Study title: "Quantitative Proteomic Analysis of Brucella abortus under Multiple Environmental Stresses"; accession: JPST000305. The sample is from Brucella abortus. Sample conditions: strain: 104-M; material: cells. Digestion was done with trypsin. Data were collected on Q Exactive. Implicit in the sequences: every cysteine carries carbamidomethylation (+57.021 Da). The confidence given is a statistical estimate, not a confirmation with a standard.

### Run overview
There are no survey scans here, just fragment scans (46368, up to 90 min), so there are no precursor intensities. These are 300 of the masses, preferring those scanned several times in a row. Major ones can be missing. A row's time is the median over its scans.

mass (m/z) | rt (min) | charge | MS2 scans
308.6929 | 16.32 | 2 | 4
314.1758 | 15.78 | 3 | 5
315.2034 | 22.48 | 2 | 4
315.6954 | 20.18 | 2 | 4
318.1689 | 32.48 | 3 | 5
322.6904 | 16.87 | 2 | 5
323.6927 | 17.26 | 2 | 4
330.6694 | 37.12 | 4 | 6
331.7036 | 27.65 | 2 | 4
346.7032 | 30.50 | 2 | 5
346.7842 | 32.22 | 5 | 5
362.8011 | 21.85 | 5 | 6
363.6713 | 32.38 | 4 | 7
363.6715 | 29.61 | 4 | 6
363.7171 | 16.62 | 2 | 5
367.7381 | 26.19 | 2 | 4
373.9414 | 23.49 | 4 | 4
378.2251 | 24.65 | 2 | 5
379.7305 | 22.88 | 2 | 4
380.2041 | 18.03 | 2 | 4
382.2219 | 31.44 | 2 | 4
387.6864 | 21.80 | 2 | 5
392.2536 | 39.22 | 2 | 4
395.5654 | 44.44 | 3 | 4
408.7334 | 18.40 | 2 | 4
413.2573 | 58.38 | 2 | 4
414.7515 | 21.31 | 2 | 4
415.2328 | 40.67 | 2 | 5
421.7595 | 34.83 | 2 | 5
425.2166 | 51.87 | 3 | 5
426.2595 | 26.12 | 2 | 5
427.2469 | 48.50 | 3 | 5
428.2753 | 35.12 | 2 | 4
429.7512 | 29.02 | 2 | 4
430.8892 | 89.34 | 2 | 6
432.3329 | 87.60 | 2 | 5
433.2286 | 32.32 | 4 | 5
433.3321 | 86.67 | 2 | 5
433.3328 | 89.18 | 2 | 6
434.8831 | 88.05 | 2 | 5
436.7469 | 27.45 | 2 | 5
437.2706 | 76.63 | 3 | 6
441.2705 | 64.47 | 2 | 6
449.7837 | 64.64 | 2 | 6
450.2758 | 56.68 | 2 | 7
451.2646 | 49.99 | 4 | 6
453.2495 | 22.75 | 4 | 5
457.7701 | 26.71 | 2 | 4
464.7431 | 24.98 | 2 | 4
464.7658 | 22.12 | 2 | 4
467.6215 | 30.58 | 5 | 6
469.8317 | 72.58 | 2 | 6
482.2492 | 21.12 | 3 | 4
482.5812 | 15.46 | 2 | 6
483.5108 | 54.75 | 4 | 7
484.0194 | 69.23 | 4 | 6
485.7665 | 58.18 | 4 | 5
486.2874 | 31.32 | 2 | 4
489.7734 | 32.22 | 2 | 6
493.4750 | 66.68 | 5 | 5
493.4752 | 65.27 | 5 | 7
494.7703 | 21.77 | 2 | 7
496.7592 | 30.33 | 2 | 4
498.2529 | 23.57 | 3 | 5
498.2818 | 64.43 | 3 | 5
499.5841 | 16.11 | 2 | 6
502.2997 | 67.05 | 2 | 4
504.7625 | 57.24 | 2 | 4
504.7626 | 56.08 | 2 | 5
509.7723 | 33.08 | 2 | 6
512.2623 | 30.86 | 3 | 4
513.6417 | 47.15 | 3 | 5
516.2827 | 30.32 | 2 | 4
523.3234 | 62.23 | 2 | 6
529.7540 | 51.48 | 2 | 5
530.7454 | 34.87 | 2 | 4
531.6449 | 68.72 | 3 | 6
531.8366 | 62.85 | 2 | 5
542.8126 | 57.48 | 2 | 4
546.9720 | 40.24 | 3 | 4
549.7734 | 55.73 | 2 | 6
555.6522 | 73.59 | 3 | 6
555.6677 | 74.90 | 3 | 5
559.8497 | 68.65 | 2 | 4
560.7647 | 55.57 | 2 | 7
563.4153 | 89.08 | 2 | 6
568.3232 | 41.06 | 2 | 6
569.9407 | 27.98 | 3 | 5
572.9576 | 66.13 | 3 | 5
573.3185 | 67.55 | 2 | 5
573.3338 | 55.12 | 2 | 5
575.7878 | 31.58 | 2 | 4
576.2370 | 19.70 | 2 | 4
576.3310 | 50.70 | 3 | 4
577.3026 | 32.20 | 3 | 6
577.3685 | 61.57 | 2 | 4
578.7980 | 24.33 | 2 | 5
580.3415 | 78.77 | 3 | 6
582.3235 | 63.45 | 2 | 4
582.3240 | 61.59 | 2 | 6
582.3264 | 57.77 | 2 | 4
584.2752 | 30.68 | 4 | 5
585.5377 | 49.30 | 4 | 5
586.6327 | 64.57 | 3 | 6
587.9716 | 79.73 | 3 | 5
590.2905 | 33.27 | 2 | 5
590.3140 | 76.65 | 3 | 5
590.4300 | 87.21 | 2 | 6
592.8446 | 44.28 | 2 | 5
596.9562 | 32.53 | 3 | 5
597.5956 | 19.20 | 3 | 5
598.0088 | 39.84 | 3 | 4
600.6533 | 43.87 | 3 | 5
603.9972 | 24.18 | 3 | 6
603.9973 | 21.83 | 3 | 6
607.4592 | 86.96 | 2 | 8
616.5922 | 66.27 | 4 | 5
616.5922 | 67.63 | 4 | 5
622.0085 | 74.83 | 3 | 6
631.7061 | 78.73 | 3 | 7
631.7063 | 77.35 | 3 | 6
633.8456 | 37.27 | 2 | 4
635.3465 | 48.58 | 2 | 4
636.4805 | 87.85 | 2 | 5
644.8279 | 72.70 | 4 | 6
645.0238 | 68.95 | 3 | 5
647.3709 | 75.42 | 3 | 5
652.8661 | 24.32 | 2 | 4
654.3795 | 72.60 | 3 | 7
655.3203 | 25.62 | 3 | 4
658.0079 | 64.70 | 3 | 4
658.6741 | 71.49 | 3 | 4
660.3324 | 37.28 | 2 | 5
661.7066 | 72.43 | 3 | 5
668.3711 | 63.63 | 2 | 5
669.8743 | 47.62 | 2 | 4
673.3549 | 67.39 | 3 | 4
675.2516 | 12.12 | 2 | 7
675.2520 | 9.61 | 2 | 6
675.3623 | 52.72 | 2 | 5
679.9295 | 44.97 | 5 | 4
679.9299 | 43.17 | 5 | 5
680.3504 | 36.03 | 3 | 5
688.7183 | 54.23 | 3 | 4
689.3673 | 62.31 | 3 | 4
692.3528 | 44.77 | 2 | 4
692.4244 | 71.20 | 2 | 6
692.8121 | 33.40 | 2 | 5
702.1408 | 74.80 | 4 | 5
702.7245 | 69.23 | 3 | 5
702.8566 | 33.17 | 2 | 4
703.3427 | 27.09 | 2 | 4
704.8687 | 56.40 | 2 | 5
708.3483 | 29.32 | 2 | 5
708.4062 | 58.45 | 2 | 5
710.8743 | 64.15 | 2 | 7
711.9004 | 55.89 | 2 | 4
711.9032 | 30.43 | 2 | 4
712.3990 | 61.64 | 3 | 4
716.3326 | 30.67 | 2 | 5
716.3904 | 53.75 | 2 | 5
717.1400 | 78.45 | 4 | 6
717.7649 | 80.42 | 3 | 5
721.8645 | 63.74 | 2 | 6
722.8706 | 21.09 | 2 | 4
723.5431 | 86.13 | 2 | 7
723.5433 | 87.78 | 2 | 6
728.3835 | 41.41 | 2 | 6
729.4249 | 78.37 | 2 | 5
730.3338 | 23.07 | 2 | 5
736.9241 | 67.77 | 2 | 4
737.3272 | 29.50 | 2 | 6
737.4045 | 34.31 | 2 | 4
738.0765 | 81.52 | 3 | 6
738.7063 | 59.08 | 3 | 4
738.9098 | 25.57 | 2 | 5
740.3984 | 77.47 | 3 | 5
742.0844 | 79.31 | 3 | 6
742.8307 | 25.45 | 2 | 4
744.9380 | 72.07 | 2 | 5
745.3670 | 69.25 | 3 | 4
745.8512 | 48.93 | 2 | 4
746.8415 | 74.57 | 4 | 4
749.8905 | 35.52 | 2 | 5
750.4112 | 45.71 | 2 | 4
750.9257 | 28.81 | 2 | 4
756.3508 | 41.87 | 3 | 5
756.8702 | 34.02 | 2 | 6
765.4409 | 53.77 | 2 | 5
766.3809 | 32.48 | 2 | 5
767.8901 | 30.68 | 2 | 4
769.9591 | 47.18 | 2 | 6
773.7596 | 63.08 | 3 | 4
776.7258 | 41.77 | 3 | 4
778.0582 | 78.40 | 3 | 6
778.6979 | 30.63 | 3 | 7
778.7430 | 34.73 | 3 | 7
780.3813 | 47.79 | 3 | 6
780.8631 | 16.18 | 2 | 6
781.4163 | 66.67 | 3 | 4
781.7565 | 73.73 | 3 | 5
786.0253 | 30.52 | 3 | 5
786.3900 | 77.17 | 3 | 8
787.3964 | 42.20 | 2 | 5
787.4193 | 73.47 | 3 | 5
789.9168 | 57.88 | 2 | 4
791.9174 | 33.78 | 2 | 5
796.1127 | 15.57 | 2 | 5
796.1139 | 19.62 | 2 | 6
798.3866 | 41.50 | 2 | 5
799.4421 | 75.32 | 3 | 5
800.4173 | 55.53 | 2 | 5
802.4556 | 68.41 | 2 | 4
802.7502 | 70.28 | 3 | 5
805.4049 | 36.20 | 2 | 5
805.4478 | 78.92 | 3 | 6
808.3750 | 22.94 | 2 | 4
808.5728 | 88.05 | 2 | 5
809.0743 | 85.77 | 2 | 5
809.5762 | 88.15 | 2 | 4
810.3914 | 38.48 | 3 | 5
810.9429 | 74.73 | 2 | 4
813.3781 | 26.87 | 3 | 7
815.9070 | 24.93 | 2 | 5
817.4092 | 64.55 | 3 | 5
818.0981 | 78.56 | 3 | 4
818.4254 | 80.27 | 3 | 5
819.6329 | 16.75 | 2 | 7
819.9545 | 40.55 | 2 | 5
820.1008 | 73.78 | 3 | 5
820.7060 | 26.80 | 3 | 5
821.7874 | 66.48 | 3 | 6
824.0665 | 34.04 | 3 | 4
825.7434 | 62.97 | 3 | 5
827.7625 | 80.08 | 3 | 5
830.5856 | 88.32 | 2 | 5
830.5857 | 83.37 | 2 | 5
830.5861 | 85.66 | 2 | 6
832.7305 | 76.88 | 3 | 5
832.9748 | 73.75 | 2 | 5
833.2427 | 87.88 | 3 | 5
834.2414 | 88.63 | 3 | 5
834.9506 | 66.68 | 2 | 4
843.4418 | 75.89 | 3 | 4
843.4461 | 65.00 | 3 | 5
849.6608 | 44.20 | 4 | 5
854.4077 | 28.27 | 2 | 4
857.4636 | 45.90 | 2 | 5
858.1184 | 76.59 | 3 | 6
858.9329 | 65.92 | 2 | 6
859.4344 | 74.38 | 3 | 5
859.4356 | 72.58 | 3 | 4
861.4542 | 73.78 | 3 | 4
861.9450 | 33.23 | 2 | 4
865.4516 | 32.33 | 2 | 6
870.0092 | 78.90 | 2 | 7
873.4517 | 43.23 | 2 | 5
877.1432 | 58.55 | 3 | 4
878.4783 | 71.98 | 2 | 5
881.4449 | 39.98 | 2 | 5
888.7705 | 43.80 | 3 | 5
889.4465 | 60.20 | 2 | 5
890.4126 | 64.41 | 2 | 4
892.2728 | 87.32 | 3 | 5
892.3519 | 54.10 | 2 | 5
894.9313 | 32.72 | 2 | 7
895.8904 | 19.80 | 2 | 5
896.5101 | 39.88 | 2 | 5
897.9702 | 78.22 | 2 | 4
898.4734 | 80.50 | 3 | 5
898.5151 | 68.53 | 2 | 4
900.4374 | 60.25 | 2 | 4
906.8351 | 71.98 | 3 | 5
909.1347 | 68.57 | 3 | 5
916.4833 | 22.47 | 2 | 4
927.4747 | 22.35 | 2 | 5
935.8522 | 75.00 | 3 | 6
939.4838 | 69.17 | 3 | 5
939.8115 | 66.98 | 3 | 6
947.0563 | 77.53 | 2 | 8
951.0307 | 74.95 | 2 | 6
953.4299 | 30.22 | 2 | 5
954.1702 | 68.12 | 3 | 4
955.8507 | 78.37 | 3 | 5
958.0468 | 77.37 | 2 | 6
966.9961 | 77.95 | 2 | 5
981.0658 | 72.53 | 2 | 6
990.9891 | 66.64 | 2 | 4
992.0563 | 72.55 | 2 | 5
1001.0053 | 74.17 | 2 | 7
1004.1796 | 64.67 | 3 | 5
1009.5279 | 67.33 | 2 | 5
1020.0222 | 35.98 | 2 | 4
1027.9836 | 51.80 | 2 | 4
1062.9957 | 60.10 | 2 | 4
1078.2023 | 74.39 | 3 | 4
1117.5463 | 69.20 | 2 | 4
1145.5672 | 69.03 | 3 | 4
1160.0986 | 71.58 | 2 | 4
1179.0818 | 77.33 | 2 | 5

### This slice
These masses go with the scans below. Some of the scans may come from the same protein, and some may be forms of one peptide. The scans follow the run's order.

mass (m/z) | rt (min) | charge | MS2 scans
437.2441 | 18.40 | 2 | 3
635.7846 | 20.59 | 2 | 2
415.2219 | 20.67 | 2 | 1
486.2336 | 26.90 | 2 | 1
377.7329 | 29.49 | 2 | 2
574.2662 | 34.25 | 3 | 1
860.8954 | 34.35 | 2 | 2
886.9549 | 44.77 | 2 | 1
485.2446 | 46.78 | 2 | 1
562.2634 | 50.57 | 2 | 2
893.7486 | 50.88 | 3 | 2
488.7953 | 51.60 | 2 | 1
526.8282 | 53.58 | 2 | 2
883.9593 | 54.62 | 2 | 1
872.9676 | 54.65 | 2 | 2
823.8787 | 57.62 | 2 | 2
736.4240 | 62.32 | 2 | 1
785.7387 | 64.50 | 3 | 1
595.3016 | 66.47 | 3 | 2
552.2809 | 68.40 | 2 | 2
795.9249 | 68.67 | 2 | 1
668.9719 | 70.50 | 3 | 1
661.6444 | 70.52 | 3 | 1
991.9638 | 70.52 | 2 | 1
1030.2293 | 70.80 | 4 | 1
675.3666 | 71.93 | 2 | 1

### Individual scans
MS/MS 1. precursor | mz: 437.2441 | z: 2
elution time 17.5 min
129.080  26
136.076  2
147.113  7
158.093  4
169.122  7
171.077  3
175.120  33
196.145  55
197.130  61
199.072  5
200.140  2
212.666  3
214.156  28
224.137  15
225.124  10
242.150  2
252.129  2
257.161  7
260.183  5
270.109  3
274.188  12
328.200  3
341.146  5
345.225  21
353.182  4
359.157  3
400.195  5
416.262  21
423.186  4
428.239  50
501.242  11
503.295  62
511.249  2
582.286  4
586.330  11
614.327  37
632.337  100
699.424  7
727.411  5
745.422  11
Possible identities: {"QIESAAVR": "near certain"}
Ions assigned: y1 +R (175.120), y2 +V (274.188), y3 +A (345.225), y4 +A (416.262), y5 +S (503.295), y6 +E (632.337), y7 +I (745.422), b2 +QI (242.150), y1-NH3 (158.093), y2-NH3 (257.161), y3-NH3 (328.200), y6-H2O (614.327), y7-H2O (727.411), b2-H2O (224.137), b2-NH3 (225.124), b3-H2O (353.182), b5-H2O (511.249), b6-H2O (582.286), a2 (214.156), precursor-H2O++ (428.239), internal ESAA (359.157)

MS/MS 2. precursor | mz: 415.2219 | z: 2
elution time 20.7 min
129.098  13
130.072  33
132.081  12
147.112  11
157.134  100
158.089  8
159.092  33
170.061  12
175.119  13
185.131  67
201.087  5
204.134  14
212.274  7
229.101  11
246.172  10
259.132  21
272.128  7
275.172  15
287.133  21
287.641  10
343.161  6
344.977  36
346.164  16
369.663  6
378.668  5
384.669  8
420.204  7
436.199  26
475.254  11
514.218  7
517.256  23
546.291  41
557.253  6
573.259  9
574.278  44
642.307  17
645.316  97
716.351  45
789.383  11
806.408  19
Possible identities: {"LAAGPMNR": "near certain"}
Ions assigned: y1 +R (175.119), y3 +MN (420.204), y4 +P (517.256), y4++ (259.132), y5 +G (574.278), y5++ (287.641), y6 +A (645.316), y7 +A (716.351), b2 +LA (185.131), y5-NH3 (557.253), a2 (157.134), internal PM (229.101)

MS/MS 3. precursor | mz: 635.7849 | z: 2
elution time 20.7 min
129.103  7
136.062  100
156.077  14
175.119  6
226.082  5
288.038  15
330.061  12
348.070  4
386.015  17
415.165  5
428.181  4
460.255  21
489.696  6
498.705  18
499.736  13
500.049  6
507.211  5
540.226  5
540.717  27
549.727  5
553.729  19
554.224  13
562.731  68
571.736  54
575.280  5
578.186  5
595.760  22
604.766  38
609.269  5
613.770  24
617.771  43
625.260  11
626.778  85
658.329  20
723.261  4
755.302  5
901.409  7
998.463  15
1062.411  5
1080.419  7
Possible identities: unassigned

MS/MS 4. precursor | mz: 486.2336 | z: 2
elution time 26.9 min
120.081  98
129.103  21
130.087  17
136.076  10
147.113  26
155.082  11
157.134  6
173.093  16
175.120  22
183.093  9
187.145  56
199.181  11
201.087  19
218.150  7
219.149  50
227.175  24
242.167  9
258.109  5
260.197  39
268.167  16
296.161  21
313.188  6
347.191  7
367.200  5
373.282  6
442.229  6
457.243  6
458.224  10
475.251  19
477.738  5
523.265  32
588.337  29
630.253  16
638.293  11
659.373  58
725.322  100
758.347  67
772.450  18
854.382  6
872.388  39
Possible identities: {"VFSDNYAR": "near certain"}
Ions assigned: y1 +R (175.120), y4 +NYA (523.265), y5 +D (638.293), y6 +S (725.322), y7 +F (872.388), y7-H2O (854.382), a2 (219.149), imm. F (120.081), imm. Y (136.076)
Probably co-isolated: EAIAIQEAK, charge 2, m/z 486.77; its peaks: y1 (147.113), b2 (201.087), y2 (218.150), y3 (347.191), y4 (475.251), y5 (588.337), y6 (659.373)

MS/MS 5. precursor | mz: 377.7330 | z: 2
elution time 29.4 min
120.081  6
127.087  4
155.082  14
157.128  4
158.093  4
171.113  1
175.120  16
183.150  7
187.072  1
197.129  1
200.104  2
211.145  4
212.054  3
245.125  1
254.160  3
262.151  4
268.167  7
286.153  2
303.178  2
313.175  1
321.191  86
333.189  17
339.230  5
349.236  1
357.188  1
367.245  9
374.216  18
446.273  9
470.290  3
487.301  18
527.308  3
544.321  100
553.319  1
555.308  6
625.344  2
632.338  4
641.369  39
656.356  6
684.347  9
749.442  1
Possible identities: {"LPGLAQR": "near certain"}
Ions assigned: y1 +R (175.120), y2 +Q (303.178), y3 +A (374.216), y4 +L (487.301), y5 +G (544.321), y6 +P (641.369), y6++ (321.191), b2 +LP (211.145), b3 +G (268.167), y1-NH3 (158.093), y2-NH3 (286.153), y3-NH3 (357.188), a2 (183.150), internal PG-CO (127.087), internal PG (155.082), internal GL (171.113), internal AQ (200.104)

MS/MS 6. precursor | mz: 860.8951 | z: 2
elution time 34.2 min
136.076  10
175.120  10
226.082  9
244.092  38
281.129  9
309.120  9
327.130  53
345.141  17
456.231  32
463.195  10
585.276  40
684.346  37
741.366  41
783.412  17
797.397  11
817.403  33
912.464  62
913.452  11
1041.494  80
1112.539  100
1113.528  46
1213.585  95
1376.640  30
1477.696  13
Possible identities: {"ENTYTAEEVVESGHR": "near certain"}
Ions assigned: y1 +R (175.120), y4 +SGH (456.231), y5 +E (585.276), y6 +V (684.346), y7 +V (783.412), y8 +E (912.464), y9 +E (1041.494), y10 +A (1112.539), y11 +T (1213.585), y12 +Y (1376.640), y13 +T (1477.696), b2 +EN (244.092), b3 +T (345.141), b2-H2O (226.082), b3-H2O (327.130), imm. Y (136.076)

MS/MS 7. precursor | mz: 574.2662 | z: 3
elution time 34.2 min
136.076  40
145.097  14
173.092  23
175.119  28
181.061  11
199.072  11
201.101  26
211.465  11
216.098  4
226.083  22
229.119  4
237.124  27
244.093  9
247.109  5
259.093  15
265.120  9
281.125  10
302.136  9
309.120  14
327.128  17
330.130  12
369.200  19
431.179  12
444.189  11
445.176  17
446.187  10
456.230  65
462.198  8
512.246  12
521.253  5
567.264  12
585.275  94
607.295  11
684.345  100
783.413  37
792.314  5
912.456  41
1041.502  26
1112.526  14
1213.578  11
The same neutral mass as scan 6, in a different charge state and at about the same time. Shared peaks include that scan's y4, y5, y6, y7, y8, y9, y10 and y11.
Possible identities: {"ENTYTAEEVVESGHR": "near certain"}
Ions assigned: y1 +R (175.119), y3 +GH (369.200), y4 +S (456.230), y5 +E (585.275), y6 +V (684.345), y7 +V (783.413), y8 +E (912.456), y9 +E (1041.502), y9++ (521.253), y10 +A (1112.526), y11 +T (1213.578), y11++ (607.295), b2 +EN (244.093), y5-H2O (567.264), y9-H2O++ (512.246), b2-H2O (226.083), b3-H2O (327.128), b7-NH3 (792.314), a2 (216.098), internal TA-CO (145.097), internal TA (173.092), internal EV (229.119), internal TY-CO (237.124), internal TY-H2O (247.109), internal EE (259.093), internal TY (265.120), internal TAE (302.136), internal AEE (330.130), internal TAEE (431.179), imm. Y (136.076)

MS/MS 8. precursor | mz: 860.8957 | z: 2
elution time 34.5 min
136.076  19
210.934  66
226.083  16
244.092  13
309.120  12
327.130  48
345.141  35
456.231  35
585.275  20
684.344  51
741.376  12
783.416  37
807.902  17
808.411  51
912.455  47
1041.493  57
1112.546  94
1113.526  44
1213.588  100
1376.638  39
The same neutral mass as scan 7, at another charge and at about the same time. The peaks in common include scan 7's y4, y5, y6, y7, y8, y9, y10 and y11.
Possible identities: {"ENTYTAEEVVESGHR": "near certain"}
Ions assigned: y4 (456.231), y5 +E (585.275), y6 +V (684.344), y7 +V (783.416), y8 +E (912.455), y9 +E (1041.493), y10 +A (1112.546), y11 +T (1213.588), y12 +Y (1376.638), b2 +EN (244.092), b3 +T (345.141), b2-H2O (226.083), b3-H2O (327.130), imm. Y (136.076)

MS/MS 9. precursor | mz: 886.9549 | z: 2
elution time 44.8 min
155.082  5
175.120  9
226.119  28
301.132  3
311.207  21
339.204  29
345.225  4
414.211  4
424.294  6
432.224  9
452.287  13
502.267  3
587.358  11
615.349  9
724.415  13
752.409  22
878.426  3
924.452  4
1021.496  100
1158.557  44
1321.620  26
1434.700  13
Possible identities: {"PGAILYHPYISEAGER": "near certain"}
Ions assigned: y1 +R (175.120), y4 +AGE (432.224), y8 (924.452), y9 +P (1021.496), y10 +H (1158.557), y11 +Y (1321.620), y12 +L (1434.700), b2 +PG (155.082), b3 +A (226.119), b4 +I (339.204), b5 +L (452.287), b6 +Y (615.349), b7 +H (752.409), y4-H2O (414.211), a4 (311.207), a5 (424.294), a6 (587.358), a7 (724.415), internal YH (301.132)

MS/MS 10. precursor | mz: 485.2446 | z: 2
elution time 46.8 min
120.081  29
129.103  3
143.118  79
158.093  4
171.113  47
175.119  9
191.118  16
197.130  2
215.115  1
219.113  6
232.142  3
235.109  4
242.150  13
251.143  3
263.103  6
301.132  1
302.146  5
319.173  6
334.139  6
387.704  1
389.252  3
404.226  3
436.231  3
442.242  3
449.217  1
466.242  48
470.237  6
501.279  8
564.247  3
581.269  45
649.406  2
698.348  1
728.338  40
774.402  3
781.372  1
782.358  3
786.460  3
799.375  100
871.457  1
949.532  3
Possible identities: {"AVAFDFSGR": "near certain"}
Ions assigned: y1 +R (175.119), y2 +G (232.142), y3 +S (319.173), y4 +F (466.242), y5 +D (581.269), y6 +F (728.338), y7 +A (799.375), b2 +AV (171.113), b3 +A (242.150), y1-NH3 (158.093), y2-NH3 (215.115), y3-NH3 (302.146), y4-NH3 (449.217), y5-NH3 (564.247), y7-H2O (781.372), a2 (143.118), internal AF-CO (191.118), internal AF (219.113), internal FS (235.109), internal FD (263.103), internal AFD (334.139), imm. F (120.081)

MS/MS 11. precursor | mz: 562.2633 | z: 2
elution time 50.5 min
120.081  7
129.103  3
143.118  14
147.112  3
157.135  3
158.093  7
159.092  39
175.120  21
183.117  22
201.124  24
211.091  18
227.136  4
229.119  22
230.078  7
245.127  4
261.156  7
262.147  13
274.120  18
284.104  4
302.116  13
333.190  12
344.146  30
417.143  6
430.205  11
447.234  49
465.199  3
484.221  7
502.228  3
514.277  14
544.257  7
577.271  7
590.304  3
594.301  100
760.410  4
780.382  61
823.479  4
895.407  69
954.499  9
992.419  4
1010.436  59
Possible identities: {"LDDWFNASR": "near certain"}
Ions assigned: y1 +R (175.120), y3 +AS (333.190), y4 +N (447.234), y5 +F (594.301), y6 +W (780.382), y7 +D (895.407), y8 +D (1010.436), b2 +LD (229.119), b3 +D (344.146), y1-NH3 (158.093), y2-NH3 (245.127), y4-NH3 (430.205), y5-NH3 (577.271), y8-H2O (992.419), a2 (201.124), internal DW-CO (274.120), internal DW (302.116), internal DDW (417.143), imm. F (120.081), imm. W (159.092)

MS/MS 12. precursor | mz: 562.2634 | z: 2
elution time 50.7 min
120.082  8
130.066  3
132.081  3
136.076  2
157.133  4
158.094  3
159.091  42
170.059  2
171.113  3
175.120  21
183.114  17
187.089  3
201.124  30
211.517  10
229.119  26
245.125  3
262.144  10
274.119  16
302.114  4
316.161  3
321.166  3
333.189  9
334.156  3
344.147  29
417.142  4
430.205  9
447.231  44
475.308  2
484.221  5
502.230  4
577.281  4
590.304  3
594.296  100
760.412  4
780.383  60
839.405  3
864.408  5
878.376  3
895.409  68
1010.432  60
The same precursor as scan 11 and at about the same time. Shared peaks include that scan's b3, y1, y3, y4, y5, y6, y7 and y8.
Possible identities: {"LDDWFNASR": "near certain"}
Ions assigned: y1 +R (175.120), y3 +AS (333.189), y4 +N (447.231), y5 +F (594.296), y6 +W (780.383), y7 +D (895.409), y8 +D (1010.432), b2 +LD (229.119), b3 +D (344.147), y1-NH3 (158.094), y2-NH3 (245.125), y3-NH3 (316.161), y4-NH3 (430.205), y5-NH3 (577.281), y7-NH3 (878.376), a2 (201.124), internal DW-CO (274.119), internal DW (302.114), internal WF (334.156), internal DDW (417.142), imm. F (120.082), imm. W (159.091)

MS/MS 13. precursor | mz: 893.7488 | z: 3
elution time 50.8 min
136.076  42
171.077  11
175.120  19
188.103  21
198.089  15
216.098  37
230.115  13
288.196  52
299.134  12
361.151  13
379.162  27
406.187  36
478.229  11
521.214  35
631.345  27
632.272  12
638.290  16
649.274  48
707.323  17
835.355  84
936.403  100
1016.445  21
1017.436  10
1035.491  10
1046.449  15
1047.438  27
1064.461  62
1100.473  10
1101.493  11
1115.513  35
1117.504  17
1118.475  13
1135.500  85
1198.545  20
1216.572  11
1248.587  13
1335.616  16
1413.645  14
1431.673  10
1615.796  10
Possible identities: {"NTYVTGDHGAVTQSLAQTWQDCAR": "near certain"}
Ions assigned: y1 +R (175.120), y3 +CA (406.187), y4 +D (521.214), y5 +Q (649.274), y6 +W (835.355), y7 +T (936.403), y8 +Q (1064.461), y9 +A (1135.500), y10 +L (1248.587), y11 +S (1335.616), b2 +NT (216.098), b3 +Y (379.162), b4 +V (478.229), b10 (1016.445), b11 +V (1115.513), b12 +T (1216.572), y8-H2O (1046.449), y8-NH3 (1047.438), y9-NH3 (1118.475), b2-H2O (198.089), b3-H2O (361.151), b12-H2O (1198.545), b14-H2O (1413.645), b14-H2O++ (707.323), a2 (188.103), internal TQ (230.115), imm. Y (136.076)

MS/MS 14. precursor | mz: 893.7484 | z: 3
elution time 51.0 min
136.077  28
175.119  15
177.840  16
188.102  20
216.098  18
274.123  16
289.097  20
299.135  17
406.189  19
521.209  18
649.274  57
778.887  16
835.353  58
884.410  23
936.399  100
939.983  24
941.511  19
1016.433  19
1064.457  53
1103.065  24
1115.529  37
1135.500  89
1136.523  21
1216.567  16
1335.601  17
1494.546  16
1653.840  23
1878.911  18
The same precursor as scan 13 and at about the same time. Shared peaks include that scan's y3, y4, y5, y6, y7, y8, y9 and y11.
Possible identities: {"NTYVTGDHGAVTQSLAQTWQDCAR": "near certain"}
Ions assigned: y1 +R (175.119), y3 +CA (406.189), y4 +D (521.209), y5 +Q (649.274), y6 +W (835.353), y7 +T (936.399), y8 +Q (1064.457), y9 +A (1135.500), y11 +SL (1335.601), b2 +NT (216.098), b10 (1016.433), b11 +V (1115.529), b12 +T (1216.567), a2 (188.102), imm. Y (136.077)

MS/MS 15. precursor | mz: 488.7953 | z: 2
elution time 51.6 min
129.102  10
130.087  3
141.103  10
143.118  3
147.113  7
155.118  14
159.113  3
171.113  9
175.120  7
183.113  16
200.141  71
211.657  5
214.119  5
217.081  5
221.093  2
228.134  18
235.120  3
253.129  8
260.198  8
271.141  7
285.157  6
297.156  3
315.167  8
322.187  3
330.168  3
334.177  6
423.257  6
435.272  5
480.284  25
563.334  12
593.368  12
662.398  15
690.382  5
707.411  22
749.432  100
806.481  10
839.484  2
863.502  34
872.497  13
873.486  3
Possible identities: {"LGVNIGYLK": "near certain"}
Ions assigned: y1 +K (147.113), y2 +L (260.198), y3 +Y (423.257), y4 +G (480.284), y5 +I (593.368), y6 +N (707.411), y7 +V (806.481), y8 +G (863.502), b2 +LG (171.113), y1-H2O (129.102), y1-NH3 (130.087), y6-NH3 (690.382), a2 (143.118), internal GVN (271.141), internal NIG (285.157), internal IGY (334.177)
Probably co-isolated: NISVQIFR, charge 2, m/z 488.78; its peaks: y1 (175.120), b2 (228.134), b3 (315.167), y2 (322.187), y3 (435.272), y4 (563.334), y5 (662.398), y6 (749.432)

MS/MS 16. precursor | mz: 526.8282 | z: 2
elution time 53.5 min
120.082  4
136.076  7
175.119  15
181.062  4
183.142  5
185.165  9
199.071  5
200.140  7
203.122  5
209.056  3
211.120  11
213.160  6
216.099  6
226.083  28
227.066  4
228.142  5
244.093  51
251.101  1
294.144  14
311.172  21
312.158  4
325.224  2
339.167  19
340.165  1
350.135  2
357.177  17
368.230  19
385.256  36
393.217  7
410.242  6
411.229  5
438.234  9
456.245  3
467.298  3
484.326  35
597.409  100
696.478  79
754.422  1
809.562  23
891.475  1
Possible identities: {"ENIVLVPIR": "near certain"}
Ions assigned: y1 +R (175.119), y3 +PI (385.256), y4 +V (484.326), y5 +L (597.409), y6 +V (696.478), y7 +I (809.562), b2 +EN (244.093), b3 +I (357.177), b4 +V (456.245), y3-NH3 (368.230), y4-NH3 (467.298), b2-H2O (226.083), b2-NH3 (227.066), b3-H2O (339.167), b4-H2O (438.234), a2 (216.099), internal IV-CO (185.165), internal IV (213.160)

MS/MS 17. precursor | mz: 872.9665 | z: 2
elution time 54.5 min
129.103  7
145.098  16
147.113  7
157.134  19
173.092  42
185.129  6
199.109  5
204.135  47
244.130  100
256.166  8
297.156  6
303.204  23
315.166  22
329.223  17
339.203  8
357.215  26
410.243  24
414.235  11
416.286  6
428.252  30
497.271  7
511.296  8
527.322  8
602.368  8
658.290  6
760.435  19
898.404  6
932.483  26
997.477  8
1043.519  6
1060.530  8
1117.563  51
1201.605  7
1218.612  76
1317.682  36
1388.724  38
Possible identities: {"TAAIAVTGQGDGTWLVGK": "near certain"}
Ions assigned: y1 +K (147.113), y2 +G (204.135), y3 +V (303.204), y4 +L (416.286), y5 +W (602.368), y7 +GT (760.435), y9 +GD (932.483), y11 +GQ (1117.563), y12 +T (1218.612), y13 +V (1317.682), y14 +A (1388.724), b2 +TA (173.092), b3 +A (244.130), b4 +I (357.215), b5 +A (428.252), b6 +V (527.322), y1-H2O (129.103), y10-NH3 (1043.519), b4-H2O (339.203), b5-H2O (410.243), a2 (145.098), internal AI-CO (157.134), internal AI (185.129), internal AAI (256.166)

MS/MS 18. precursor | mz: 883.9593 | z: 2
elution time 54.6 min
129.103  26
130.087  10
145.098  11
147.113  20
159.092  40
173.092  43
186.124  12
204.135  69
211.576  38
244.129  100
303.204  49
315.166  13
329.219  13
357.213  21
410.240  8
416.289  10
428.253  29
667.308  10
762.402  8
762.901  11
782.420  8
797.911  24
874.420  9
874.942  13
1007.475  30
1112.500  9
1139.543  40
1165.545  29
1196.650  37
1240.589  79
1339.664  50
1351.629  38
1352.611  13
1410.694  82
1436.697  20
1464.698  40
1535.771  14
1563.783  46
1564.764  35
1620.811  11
Against scan 17, this peptide measures about 21.99 Da heavier. Shared peaks include that scan's b2, b3, b4, b5, y1, y2, y3 and y4. Shifted by that mass: that scan's y11 to 1139.543, y12 to 1240.589, y13 to 1339.664, y14 to 1410.694.
Possible identities: {"TAAIAVTGQGDGTWLVGK with a sodium ion in place of a proton (+21.982 Da); the site is not settled": "very likely"}
Ions assigned: y1 +K (147.113), y2 +G (204.135), y3 +V (303.204), y4 +L (416.289), y11 (1139.543), y12 +T (1240.589), y13 +V (1339.664), y14 +A (1410.694), y15++ +I (762.402), y16++ +A (797.911), b2 +TA (173.092), b3 +A (244.129), b4 +I (357.213), b5 +A (428.253), b11 (1007.475), b13 +GT (1165.545), b14 +W (1351.629), b15 +L (1464.698), b16 +V (1563.783), b17 +G (1620.811), y1-H2O (129.103), y1-NH3 (130.087), y2-H2O (186.124), b5-H2O (410.240), a2 (145.098), a4 (329.219), precursor-H2O++ (874.942), imm. W (159.092), y15++ isotope (762.901)

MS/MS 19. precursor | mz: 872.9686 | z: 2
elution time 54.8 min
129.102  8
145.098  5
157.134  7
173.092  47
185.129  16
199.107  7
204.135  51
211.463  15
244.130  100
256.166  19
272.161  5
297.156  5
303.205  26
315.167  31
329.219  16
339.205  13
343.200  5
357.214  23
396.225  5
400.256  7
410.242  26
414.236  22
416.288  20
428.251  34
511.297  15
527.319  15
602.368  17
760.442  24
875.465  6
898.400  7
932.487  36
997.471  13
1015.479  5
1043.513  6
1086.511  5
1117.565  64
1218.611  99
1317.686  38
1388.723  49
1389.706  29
Same precursor as scan 17 and at about the same time. Shared peaks include scan 17's y4, y5, y7, y9, y11, y12, y13 and y14.
Possible identities: {"TAAIAVTGQGDGTWLVGK": "near certain"}
Ions assigned: y2 +GK (204.135), y3 +V (303.205), y4 +L (416.288), y5 +W (602.368), y7 +GT (760.442), y8 +D (875.465), y9 +G (932.487), y11 +GQ (1117.565), y12 +T (1218.611), y13 +V (1317.686), y14 +A (1388.723), b2 +TA (173.092), b3 +A (244.130), b4 +I (357.214), b5 +A (428.251), b6 +V (527.319), y1-H2O (129.102), y10-NH3 (1043.513), b4-H2O (339.205), b5-H2O (410.242), a2 (145.098), a4 (329.219), a5 (400.256), internal AI-CO (157.134), internal AI (185.129), internal AAI (256.166), internal AVT (272.161)

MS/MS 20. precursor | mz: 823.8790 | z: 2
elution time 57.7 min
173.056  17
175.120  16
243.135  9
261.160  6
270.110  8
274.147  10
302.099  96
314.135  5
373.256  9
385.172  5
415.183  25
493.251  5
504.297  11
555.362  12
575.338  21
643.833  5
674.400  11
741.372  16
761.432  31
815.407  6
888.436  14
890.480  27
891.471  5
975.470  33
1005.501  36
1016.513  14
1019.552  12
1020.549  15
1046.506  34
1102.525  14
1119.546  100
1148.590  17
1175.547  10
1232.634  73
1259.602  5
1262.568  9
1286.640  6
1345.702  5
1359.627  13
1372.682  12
Possible identities: {"ATDPSEASFTFGNFR": "near certain"}
Ions assigned: y1 +R (175.120), y4 +GNF (493.251), y6 +TF (741.372), y7 +F (888.436), y8 +S (975.470), y9 +A (1046.506), y10 +E (1175.547), y11 +S (1262.568), y12 +P (1359.627), b4 (385.172), b3-H2O (270.110), internal TDP (314.135)
Probably co-isolated: DGEILNDESVAMVVR, charge 2, m/z 823.91; its peaks: b2 (173.056), b3 (302.099), y3 (373.256), b4 (415.183), y4 (504.297), y5 (575.338), y6 (674.400), y7 (761.432), y8 (890.480), y9 (1005.501), y10 (1119.546), y11 (1232.634)

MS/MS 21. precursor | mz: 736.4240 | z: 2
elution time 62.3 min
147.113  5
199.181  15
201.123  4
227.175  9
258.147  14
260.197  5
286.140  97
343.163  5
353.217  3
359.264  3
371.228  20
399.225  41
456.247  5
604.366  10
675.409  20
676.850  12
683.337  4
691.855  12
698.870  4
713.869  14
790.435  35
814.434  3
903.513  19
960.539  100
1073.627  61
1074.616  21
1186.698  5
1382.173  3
Possible identities: {"GDIIIGIDAGTSVLK": "near certain"}
Ions assigned: y1 +K (147.113), y2 +L (260.197), y3 +V (359.264), y6 +GTS (604.366), y7 +A (675.409), y8 +D (790.435), y9 +I (903.513), y10 +G (960.539), y11 +I (1073.627), y12 +I (1186.698), b3 +GDI (286.140), b4 +I (399.225), a3 (258.147), a4 (371.228), internal II-CO (199.181), internal II (227.175)

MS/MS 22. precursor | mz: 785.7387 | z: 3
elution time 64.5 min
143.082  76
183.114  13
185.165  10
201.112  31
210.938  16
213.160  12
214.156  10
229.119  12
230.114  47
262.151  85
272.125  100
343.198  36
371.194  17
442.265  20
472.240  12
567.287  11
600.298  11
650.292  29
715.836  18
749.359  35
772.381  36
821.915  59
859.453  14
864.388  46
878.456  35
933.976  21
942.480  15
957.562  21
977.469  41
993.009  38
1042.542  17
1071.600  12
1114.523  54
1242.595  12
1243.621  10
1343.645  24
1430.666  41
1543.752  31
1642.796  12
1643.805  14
Possible identities: no reliable match

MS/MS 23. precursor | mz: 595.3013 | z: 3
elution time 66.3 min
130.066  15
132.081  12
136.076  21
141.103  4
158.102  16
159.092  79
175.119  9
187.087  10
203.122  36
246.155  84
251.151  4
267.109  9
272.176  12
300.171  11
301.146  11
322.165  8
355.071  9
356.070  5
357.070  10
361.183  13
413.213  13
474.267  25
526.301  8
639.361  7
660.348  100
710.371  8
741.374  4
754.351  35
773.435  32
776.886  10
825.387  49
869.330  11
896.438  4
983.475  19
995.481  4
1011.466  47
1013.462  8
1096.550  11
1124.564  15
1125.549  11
Possible identities: {"DNRPVGDAWIWLDAR": "near certain"}
Ions assigned: y1 +R (175.119), y2 +A (246.155), y3 +D (361.183), y4 +L (474.267), y5 +W (660.348), y6 +I (773.435), b7 (754.351), b8 +A (825.387), b9 +W (1011.466), y5-NH3++ (322.165), a9 (983.475), internal WI-CO (272.176), internal WI (300.171), imm. W (159.092)

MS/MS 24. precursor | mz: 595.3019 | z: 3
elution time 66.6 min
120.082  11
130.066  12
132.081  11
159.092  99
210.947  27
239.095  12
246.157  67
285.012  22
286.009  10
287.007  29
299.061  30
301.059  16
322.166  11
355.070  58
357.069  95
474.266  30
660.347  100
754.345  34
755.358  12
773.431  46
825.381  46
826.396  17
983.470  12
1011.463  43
Same precursor as scan 23 and at about the same time. The peaks in common include that scan's b7, b8, b9, y2, y4, y5 and y6.
Possible identities: {"DNRPVGDAWIWLDAR": "very likely"}
Ions assigned: y2 +AR (246.157), y4 +LD (474.266), y5 +W (660.347), y6 +I (773.431), b7 (754.345), b8 +A (825.381), b9 +W (1011.463), y5-NH3++ (322.166), a9 (983.470), imm. W (159.092)

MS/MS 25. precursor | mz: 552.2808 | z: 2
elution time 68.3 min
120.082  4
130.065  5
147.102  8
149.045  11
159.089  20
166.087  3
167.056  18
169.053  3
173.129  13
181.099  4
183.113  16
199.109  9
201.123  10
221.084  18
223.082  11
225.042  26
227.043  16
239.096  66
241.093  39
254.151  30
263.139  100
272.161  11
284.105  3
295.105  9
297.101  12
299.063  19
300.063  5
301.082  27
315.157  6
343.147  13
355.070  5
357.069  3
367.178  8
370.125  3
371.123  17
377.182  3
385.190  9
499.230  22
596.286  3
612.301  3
Possible identities: {"LSAAPTWNPF": "near certain"}
Ions assigned: y1 +F (166.087), y2 +P (263.139), y3 +N (377.182), b2 +LS (201.123), b3 +A (272.161), b2-H2O (183.113), b3-H2O (254.151), a2 (173.129), internal PTW-H2O (367.178), internal PTW (385.190), internal PTWN (499.230), internal PTWNP (596.286), imm. F (120.082)

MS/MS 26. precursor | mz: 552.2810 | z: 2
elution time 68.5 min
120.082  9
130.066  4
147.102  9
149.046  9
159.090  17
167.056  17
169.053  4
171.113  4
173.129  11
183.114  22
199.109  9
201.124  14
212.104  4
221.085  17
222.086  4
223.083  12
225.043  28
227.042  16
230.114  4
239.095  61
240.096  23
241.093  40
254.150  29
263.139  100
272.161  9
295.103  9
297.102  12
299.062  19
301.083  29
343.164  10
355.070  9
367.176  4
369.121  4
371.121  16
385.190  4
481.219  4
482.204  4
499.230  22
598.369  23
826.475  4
The same precursor as scan 25 and at about the same time. The peaks in common include scan 25's b2, b3 and y2.
Possible identities: {"LSAAPTWNPF": "very likely"}
Ions assigned: y2 +PF (263.139), b2 +LS (201.124), b3 +A (272.161), b2-H2O (183.114), b3-H2O (254.150), a2 (173.129), internal SAA-H2O (212.104), internal SAA (230.114), internal PTW-H2O (367.176), internal PTW (385.190), internal PTWN (499.230), imm. F (120.082), imm. W (159.090)

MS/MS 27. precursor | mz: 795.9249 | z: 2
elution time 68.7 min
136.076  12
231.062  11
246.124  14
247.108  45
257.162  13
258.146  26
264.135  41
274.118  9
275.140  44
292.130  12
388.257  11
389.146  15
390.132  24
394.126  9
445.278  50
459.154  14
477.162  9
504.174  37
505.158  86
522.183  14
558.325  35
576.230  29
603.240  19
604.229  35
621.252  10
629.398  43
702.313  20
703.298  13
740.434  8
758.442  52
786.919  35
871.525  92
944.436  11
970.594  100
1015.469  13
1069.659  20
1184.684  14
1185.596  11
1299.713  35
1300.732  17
Possible identities: {"QYDDVVIEALGLQK": "near certain"}
Ions assigned: y3 +LQK (388.257), y4 +G (445.278), y6 +AL (629.398), y7 +E (758.442), y8 +I (871.525), y9 +V (970.594), y10 +V (1069.659), y11 +D (1184.684), y12 +D (1299.713), b2 +QY (292.130), b4 +DD (522.183), b5 +V (621.252), y2-H2O (257.162), y2-NH3 (258.146), y7-H2O (740.434), b2-H2O (274.118), b3-H2O (389.146), b3-NH3 (390.132), b4-H2O (504.174), b4-NH3 (505.158), b5-H2O (603.240), b5-NH3 (604.229), b6-H2O (702.313), b6-NH3 (703.298), b8-H2O (944.436), b9-H2O (1015.469), a2 (264.135), precursor-H2O++ (786.919), internal DD (231.062), internal YDD (394.126), imm. Y (136.076)

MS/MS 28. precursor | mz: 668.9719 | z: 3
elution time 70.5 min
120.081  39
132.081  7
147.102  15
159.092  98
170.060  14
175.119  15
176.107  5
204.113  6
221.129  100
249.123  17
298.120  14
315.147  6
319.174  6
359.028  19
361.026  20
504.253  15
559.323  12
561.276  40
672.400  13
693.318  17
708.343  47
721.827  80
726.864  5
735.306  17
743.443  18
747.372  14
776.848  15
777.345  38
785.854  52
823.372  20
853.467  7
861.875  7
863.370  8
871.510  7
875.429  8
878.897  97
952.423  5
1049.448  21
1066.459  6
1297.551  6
Possible identities: no peptide assigned

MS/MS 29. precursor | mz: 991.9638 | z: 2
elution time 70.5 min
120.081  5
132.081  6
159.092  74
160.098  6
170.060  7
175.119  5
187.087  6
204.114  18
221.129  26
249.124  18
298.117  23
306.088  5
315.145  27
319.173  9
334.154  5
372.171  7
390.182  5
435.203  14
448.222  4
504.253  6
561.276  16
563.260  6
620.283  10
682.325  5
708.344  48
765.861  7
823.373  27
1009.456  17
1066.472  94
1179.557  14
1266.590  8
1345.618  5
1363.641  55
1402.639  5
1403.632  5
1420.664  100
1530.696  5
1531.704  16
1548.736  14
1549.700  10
Possible identities: {"TFWQGPSLGWDFGGQGSR": "near certain"}
Ions assigned: y1 +R (175.119), y3 +GS (319.173), y5 +GQ (504.253), y6 +G (561.276), y7 +F (708.344), y8 +D (823.373), y9 +W (1009.456), y10 +G (1066.472), y11 +L (1179.557), y12 +S (1266.590), y13 +P (1363.641), y13++ (682.325), y14 +G (1420.664), b2 +TF (249.124), b3 +W (435.203), b4 +Q (563.260), b5 +G (620.283), y14-NH3 (1403.632), y15-NH3 (1531.704), y15-H2O++ (765.861), a2 (221.129), internal WQ (315.145), internal FW (334.154), imm. F (120.081), imm. W (159.092)

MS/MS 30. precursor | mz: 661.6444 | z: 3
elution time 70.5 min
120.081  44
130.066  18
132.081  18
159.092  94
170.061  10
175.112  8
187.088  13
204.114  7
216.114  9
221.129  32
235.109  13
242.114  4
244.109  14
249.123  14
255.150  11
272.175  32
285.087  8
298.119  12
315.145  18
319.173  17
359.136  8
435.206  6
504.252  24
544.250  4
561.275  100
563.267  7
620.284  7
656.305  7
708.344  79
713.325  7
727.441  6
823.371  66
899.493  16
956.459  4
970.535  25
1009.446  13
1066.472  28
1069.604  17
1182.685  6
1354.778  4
The same neutral mass as scan 29, at another charge and at about the same time. Shared peaks include scan 29's b5, y3, y5, y6, y7, y8, y9 and y10.
Possible identities: {"TFWQGPSLGWDFGGQGSR": "near certain"}
Ions assigned: y3 +GSR (319.173), y5 +GQ (504.252), y6 +G (561.275), y7 +F (708.344), y8 +D (823.371), y9 +W (1009.446), y10 +G (1066.472), b2 +TF (249.123), b3 +W (435.206), b4 +Q (563.267), b5 +G (620.284), y6-NH3 (544.250), b9-H2O (956.459), a2 (221.129), internal GW-CO (216.114), internal GPS (242.114), internal GW (244.109), internal WQ (315.145), internal GWD (359.136), internal PSLGWD (656.305), imm. F (120.081), imm. W (159.092)
Probably co-isolated: WIGATVATLVAGDDVLKPR, charge 3, m/z 661.37; its peaks: y8 (899.493), y9 (970.535), y10 (1069.604), y11 (1182.685), y13 (1354.778)

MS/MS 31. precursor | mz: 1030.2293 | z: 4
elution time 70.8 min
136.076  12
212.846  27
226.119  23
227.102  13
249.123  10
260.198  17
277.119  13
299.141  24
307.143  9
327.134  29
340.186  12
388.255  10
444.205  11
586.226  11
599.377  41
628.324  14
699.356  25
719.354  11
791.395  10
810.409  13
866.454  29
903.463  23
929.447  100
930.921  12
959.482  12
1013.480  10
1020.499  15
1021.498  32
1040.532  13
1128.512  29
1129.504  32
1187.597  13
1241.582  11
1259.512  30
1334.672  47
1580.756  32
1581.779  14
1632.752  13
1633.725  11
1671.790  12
Possible identities: {"FEATGTGLNTCQQGAQMAHMDTIAPELLDNAEAALHCK as its M+3 isotope": "toss-up"}
Ions assigned: y2 +CK (307.143), y3 +H (444.205), y5 +AL (628.324), y6 +A (699.356), y9 +NAE (1013.480), y10 +D (1128.512), y11 +L (1241.582), y14 +PEL (1580.756), b2 +FE (277.119), a2 (249.123)

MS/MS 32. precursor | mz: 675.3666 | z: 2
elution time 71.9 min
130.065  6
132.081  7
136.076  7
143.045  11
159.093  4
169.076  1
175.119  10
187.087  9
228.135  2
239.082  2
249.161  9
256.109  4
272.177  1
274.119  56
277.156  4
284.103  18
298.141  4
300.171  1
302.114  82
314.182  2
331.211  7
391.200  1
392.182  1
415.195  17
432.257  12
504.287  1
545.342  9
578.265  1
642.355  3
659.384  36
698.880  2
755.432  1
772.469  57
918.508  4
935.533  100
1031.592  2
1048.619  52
Possible identities: {"DWLYLNLTGVR": "near certain"}
Ions assigned: y1 +R (175.119), y3 +GV (331.211), y4 +T (432.257), y5 +L (545.342), y6 +N (659.384), y7 +L (772.469), y8 +Y (935.533), y9 +L (1048.619), b2 +DW (302.114), b3 +L (415.195), b4 +Y (578.265), y3-NH3 (314.182), y6-NH3 (642.355), y8-NH3 (918.508), y9-NH3 (1031.592), b2-H2O (284.103), a2 (274.119), internal LN (228.135), internal LY-CO (249.161), internal WL-CO (272.177), internal LY (277.156), internal WL (300.171), internal YLN (391.200), internal LYLN (504.287), imm. Y (136.076), imm. W (159.093)

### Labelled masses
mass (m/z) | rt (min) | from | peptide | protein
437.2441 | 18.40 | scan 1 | QIESAAVR | eryA
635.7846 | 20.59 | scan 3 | not assigned | -
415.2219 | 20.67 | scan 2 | LAAGPMNR | eryA
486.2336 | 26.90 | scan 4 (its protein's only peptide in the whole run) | VFSDNYAR | TIGR02301 family protein (Q57E71) (rests on one peptide)
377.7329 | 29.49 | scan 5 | LPGLAQR | eryA
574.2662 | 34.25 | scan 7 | ENTYTAEEVVESGHR | DUF1134 domain-containing protein (Q57BS6)
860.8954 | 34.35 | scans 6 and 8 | ENTYTAEEVVESGHR | DUF1134 domain-containing protein (Q57BS6)
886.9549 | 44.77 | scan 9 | PGAILYHPYISEAGER | eryA
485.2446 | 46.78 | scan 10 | AVAFDFSGR | eryA
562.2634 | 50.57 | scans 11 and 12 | LDDWFNASR | eryA
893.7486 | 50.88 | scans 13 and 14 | NTYVTGDHGAVTQSLAQTWQDCAR | eryA
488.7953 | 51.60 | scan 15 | LGVNIGYLK | DUF1134 domain-containing protein (Q57BS6)
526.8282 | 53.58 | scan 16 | ENIVLVPIR | DUF1134 domain-containing protein (Q57BS6)
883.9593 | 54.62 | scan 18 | TAAIAVTGQGDGTWLVGK plus a sodium ion in place of a proton (+21.982 Da), site not determined | eryA
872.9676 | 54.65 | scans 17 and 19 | TAAIAVTGQGDGTWLVGK | eryA
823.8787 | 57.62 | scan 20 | ATDPSEASFTFGNFR | eryA
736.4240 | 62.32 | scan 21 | GDIIIGIDAGTSVLK | eryA
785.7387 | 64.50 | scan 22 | not assigned | -
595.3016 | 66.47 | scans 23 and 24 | DNRPVGDAWIWLDAR | eryA
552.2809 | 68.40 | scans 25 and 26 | LSAAPTWNPF | DUF1134 domain-containing protein (Q57BS6)
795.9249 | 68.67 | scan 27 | QYDDVVIEALGLQK | eryA
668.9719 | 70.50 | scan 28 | not assigned | -
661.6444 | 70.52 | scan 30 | TFWQGPSLGWDFGGQGSR | DUF1134 domain-containing protein (Q57BS6)
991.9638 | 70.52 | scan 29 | TFWQGPSLGWDFGGQGSR | DUF1134 domain-containing protein (Q57BS6)
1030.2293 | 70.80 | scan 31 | FEATGTGLNTCQQGAQMAHMDTIAPELLDNAEAALHCK as its M+3 isotope (uncertain) | eryA, if the peptide is right
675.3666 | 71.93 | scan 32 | DWLYLNLTGVR | eryA

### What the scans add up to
- Scans 1, 2, 5, 9, 10, 11, 12, 13, 14, 17, 18, 19, 20, 21, 23, 24, 27 and 32: 13 peptides of Erythritol kinase (eryA, Q2YIQ1). These scans cover residues 8-63, 72-111, 119-126, 167-192, 195-208 and 344-368 of its 520 residues. Scan 31 may belong here too.
- Scans 6, 7, 8, 15, 16, 25, 26, 29 and 30: 5 peptides of DUF1134 domain-containing protein (BruAb1_1583, Q57BS6). These scans cover residues 38-52, 109-126, 165-173 and 180-198 of its 198 residues.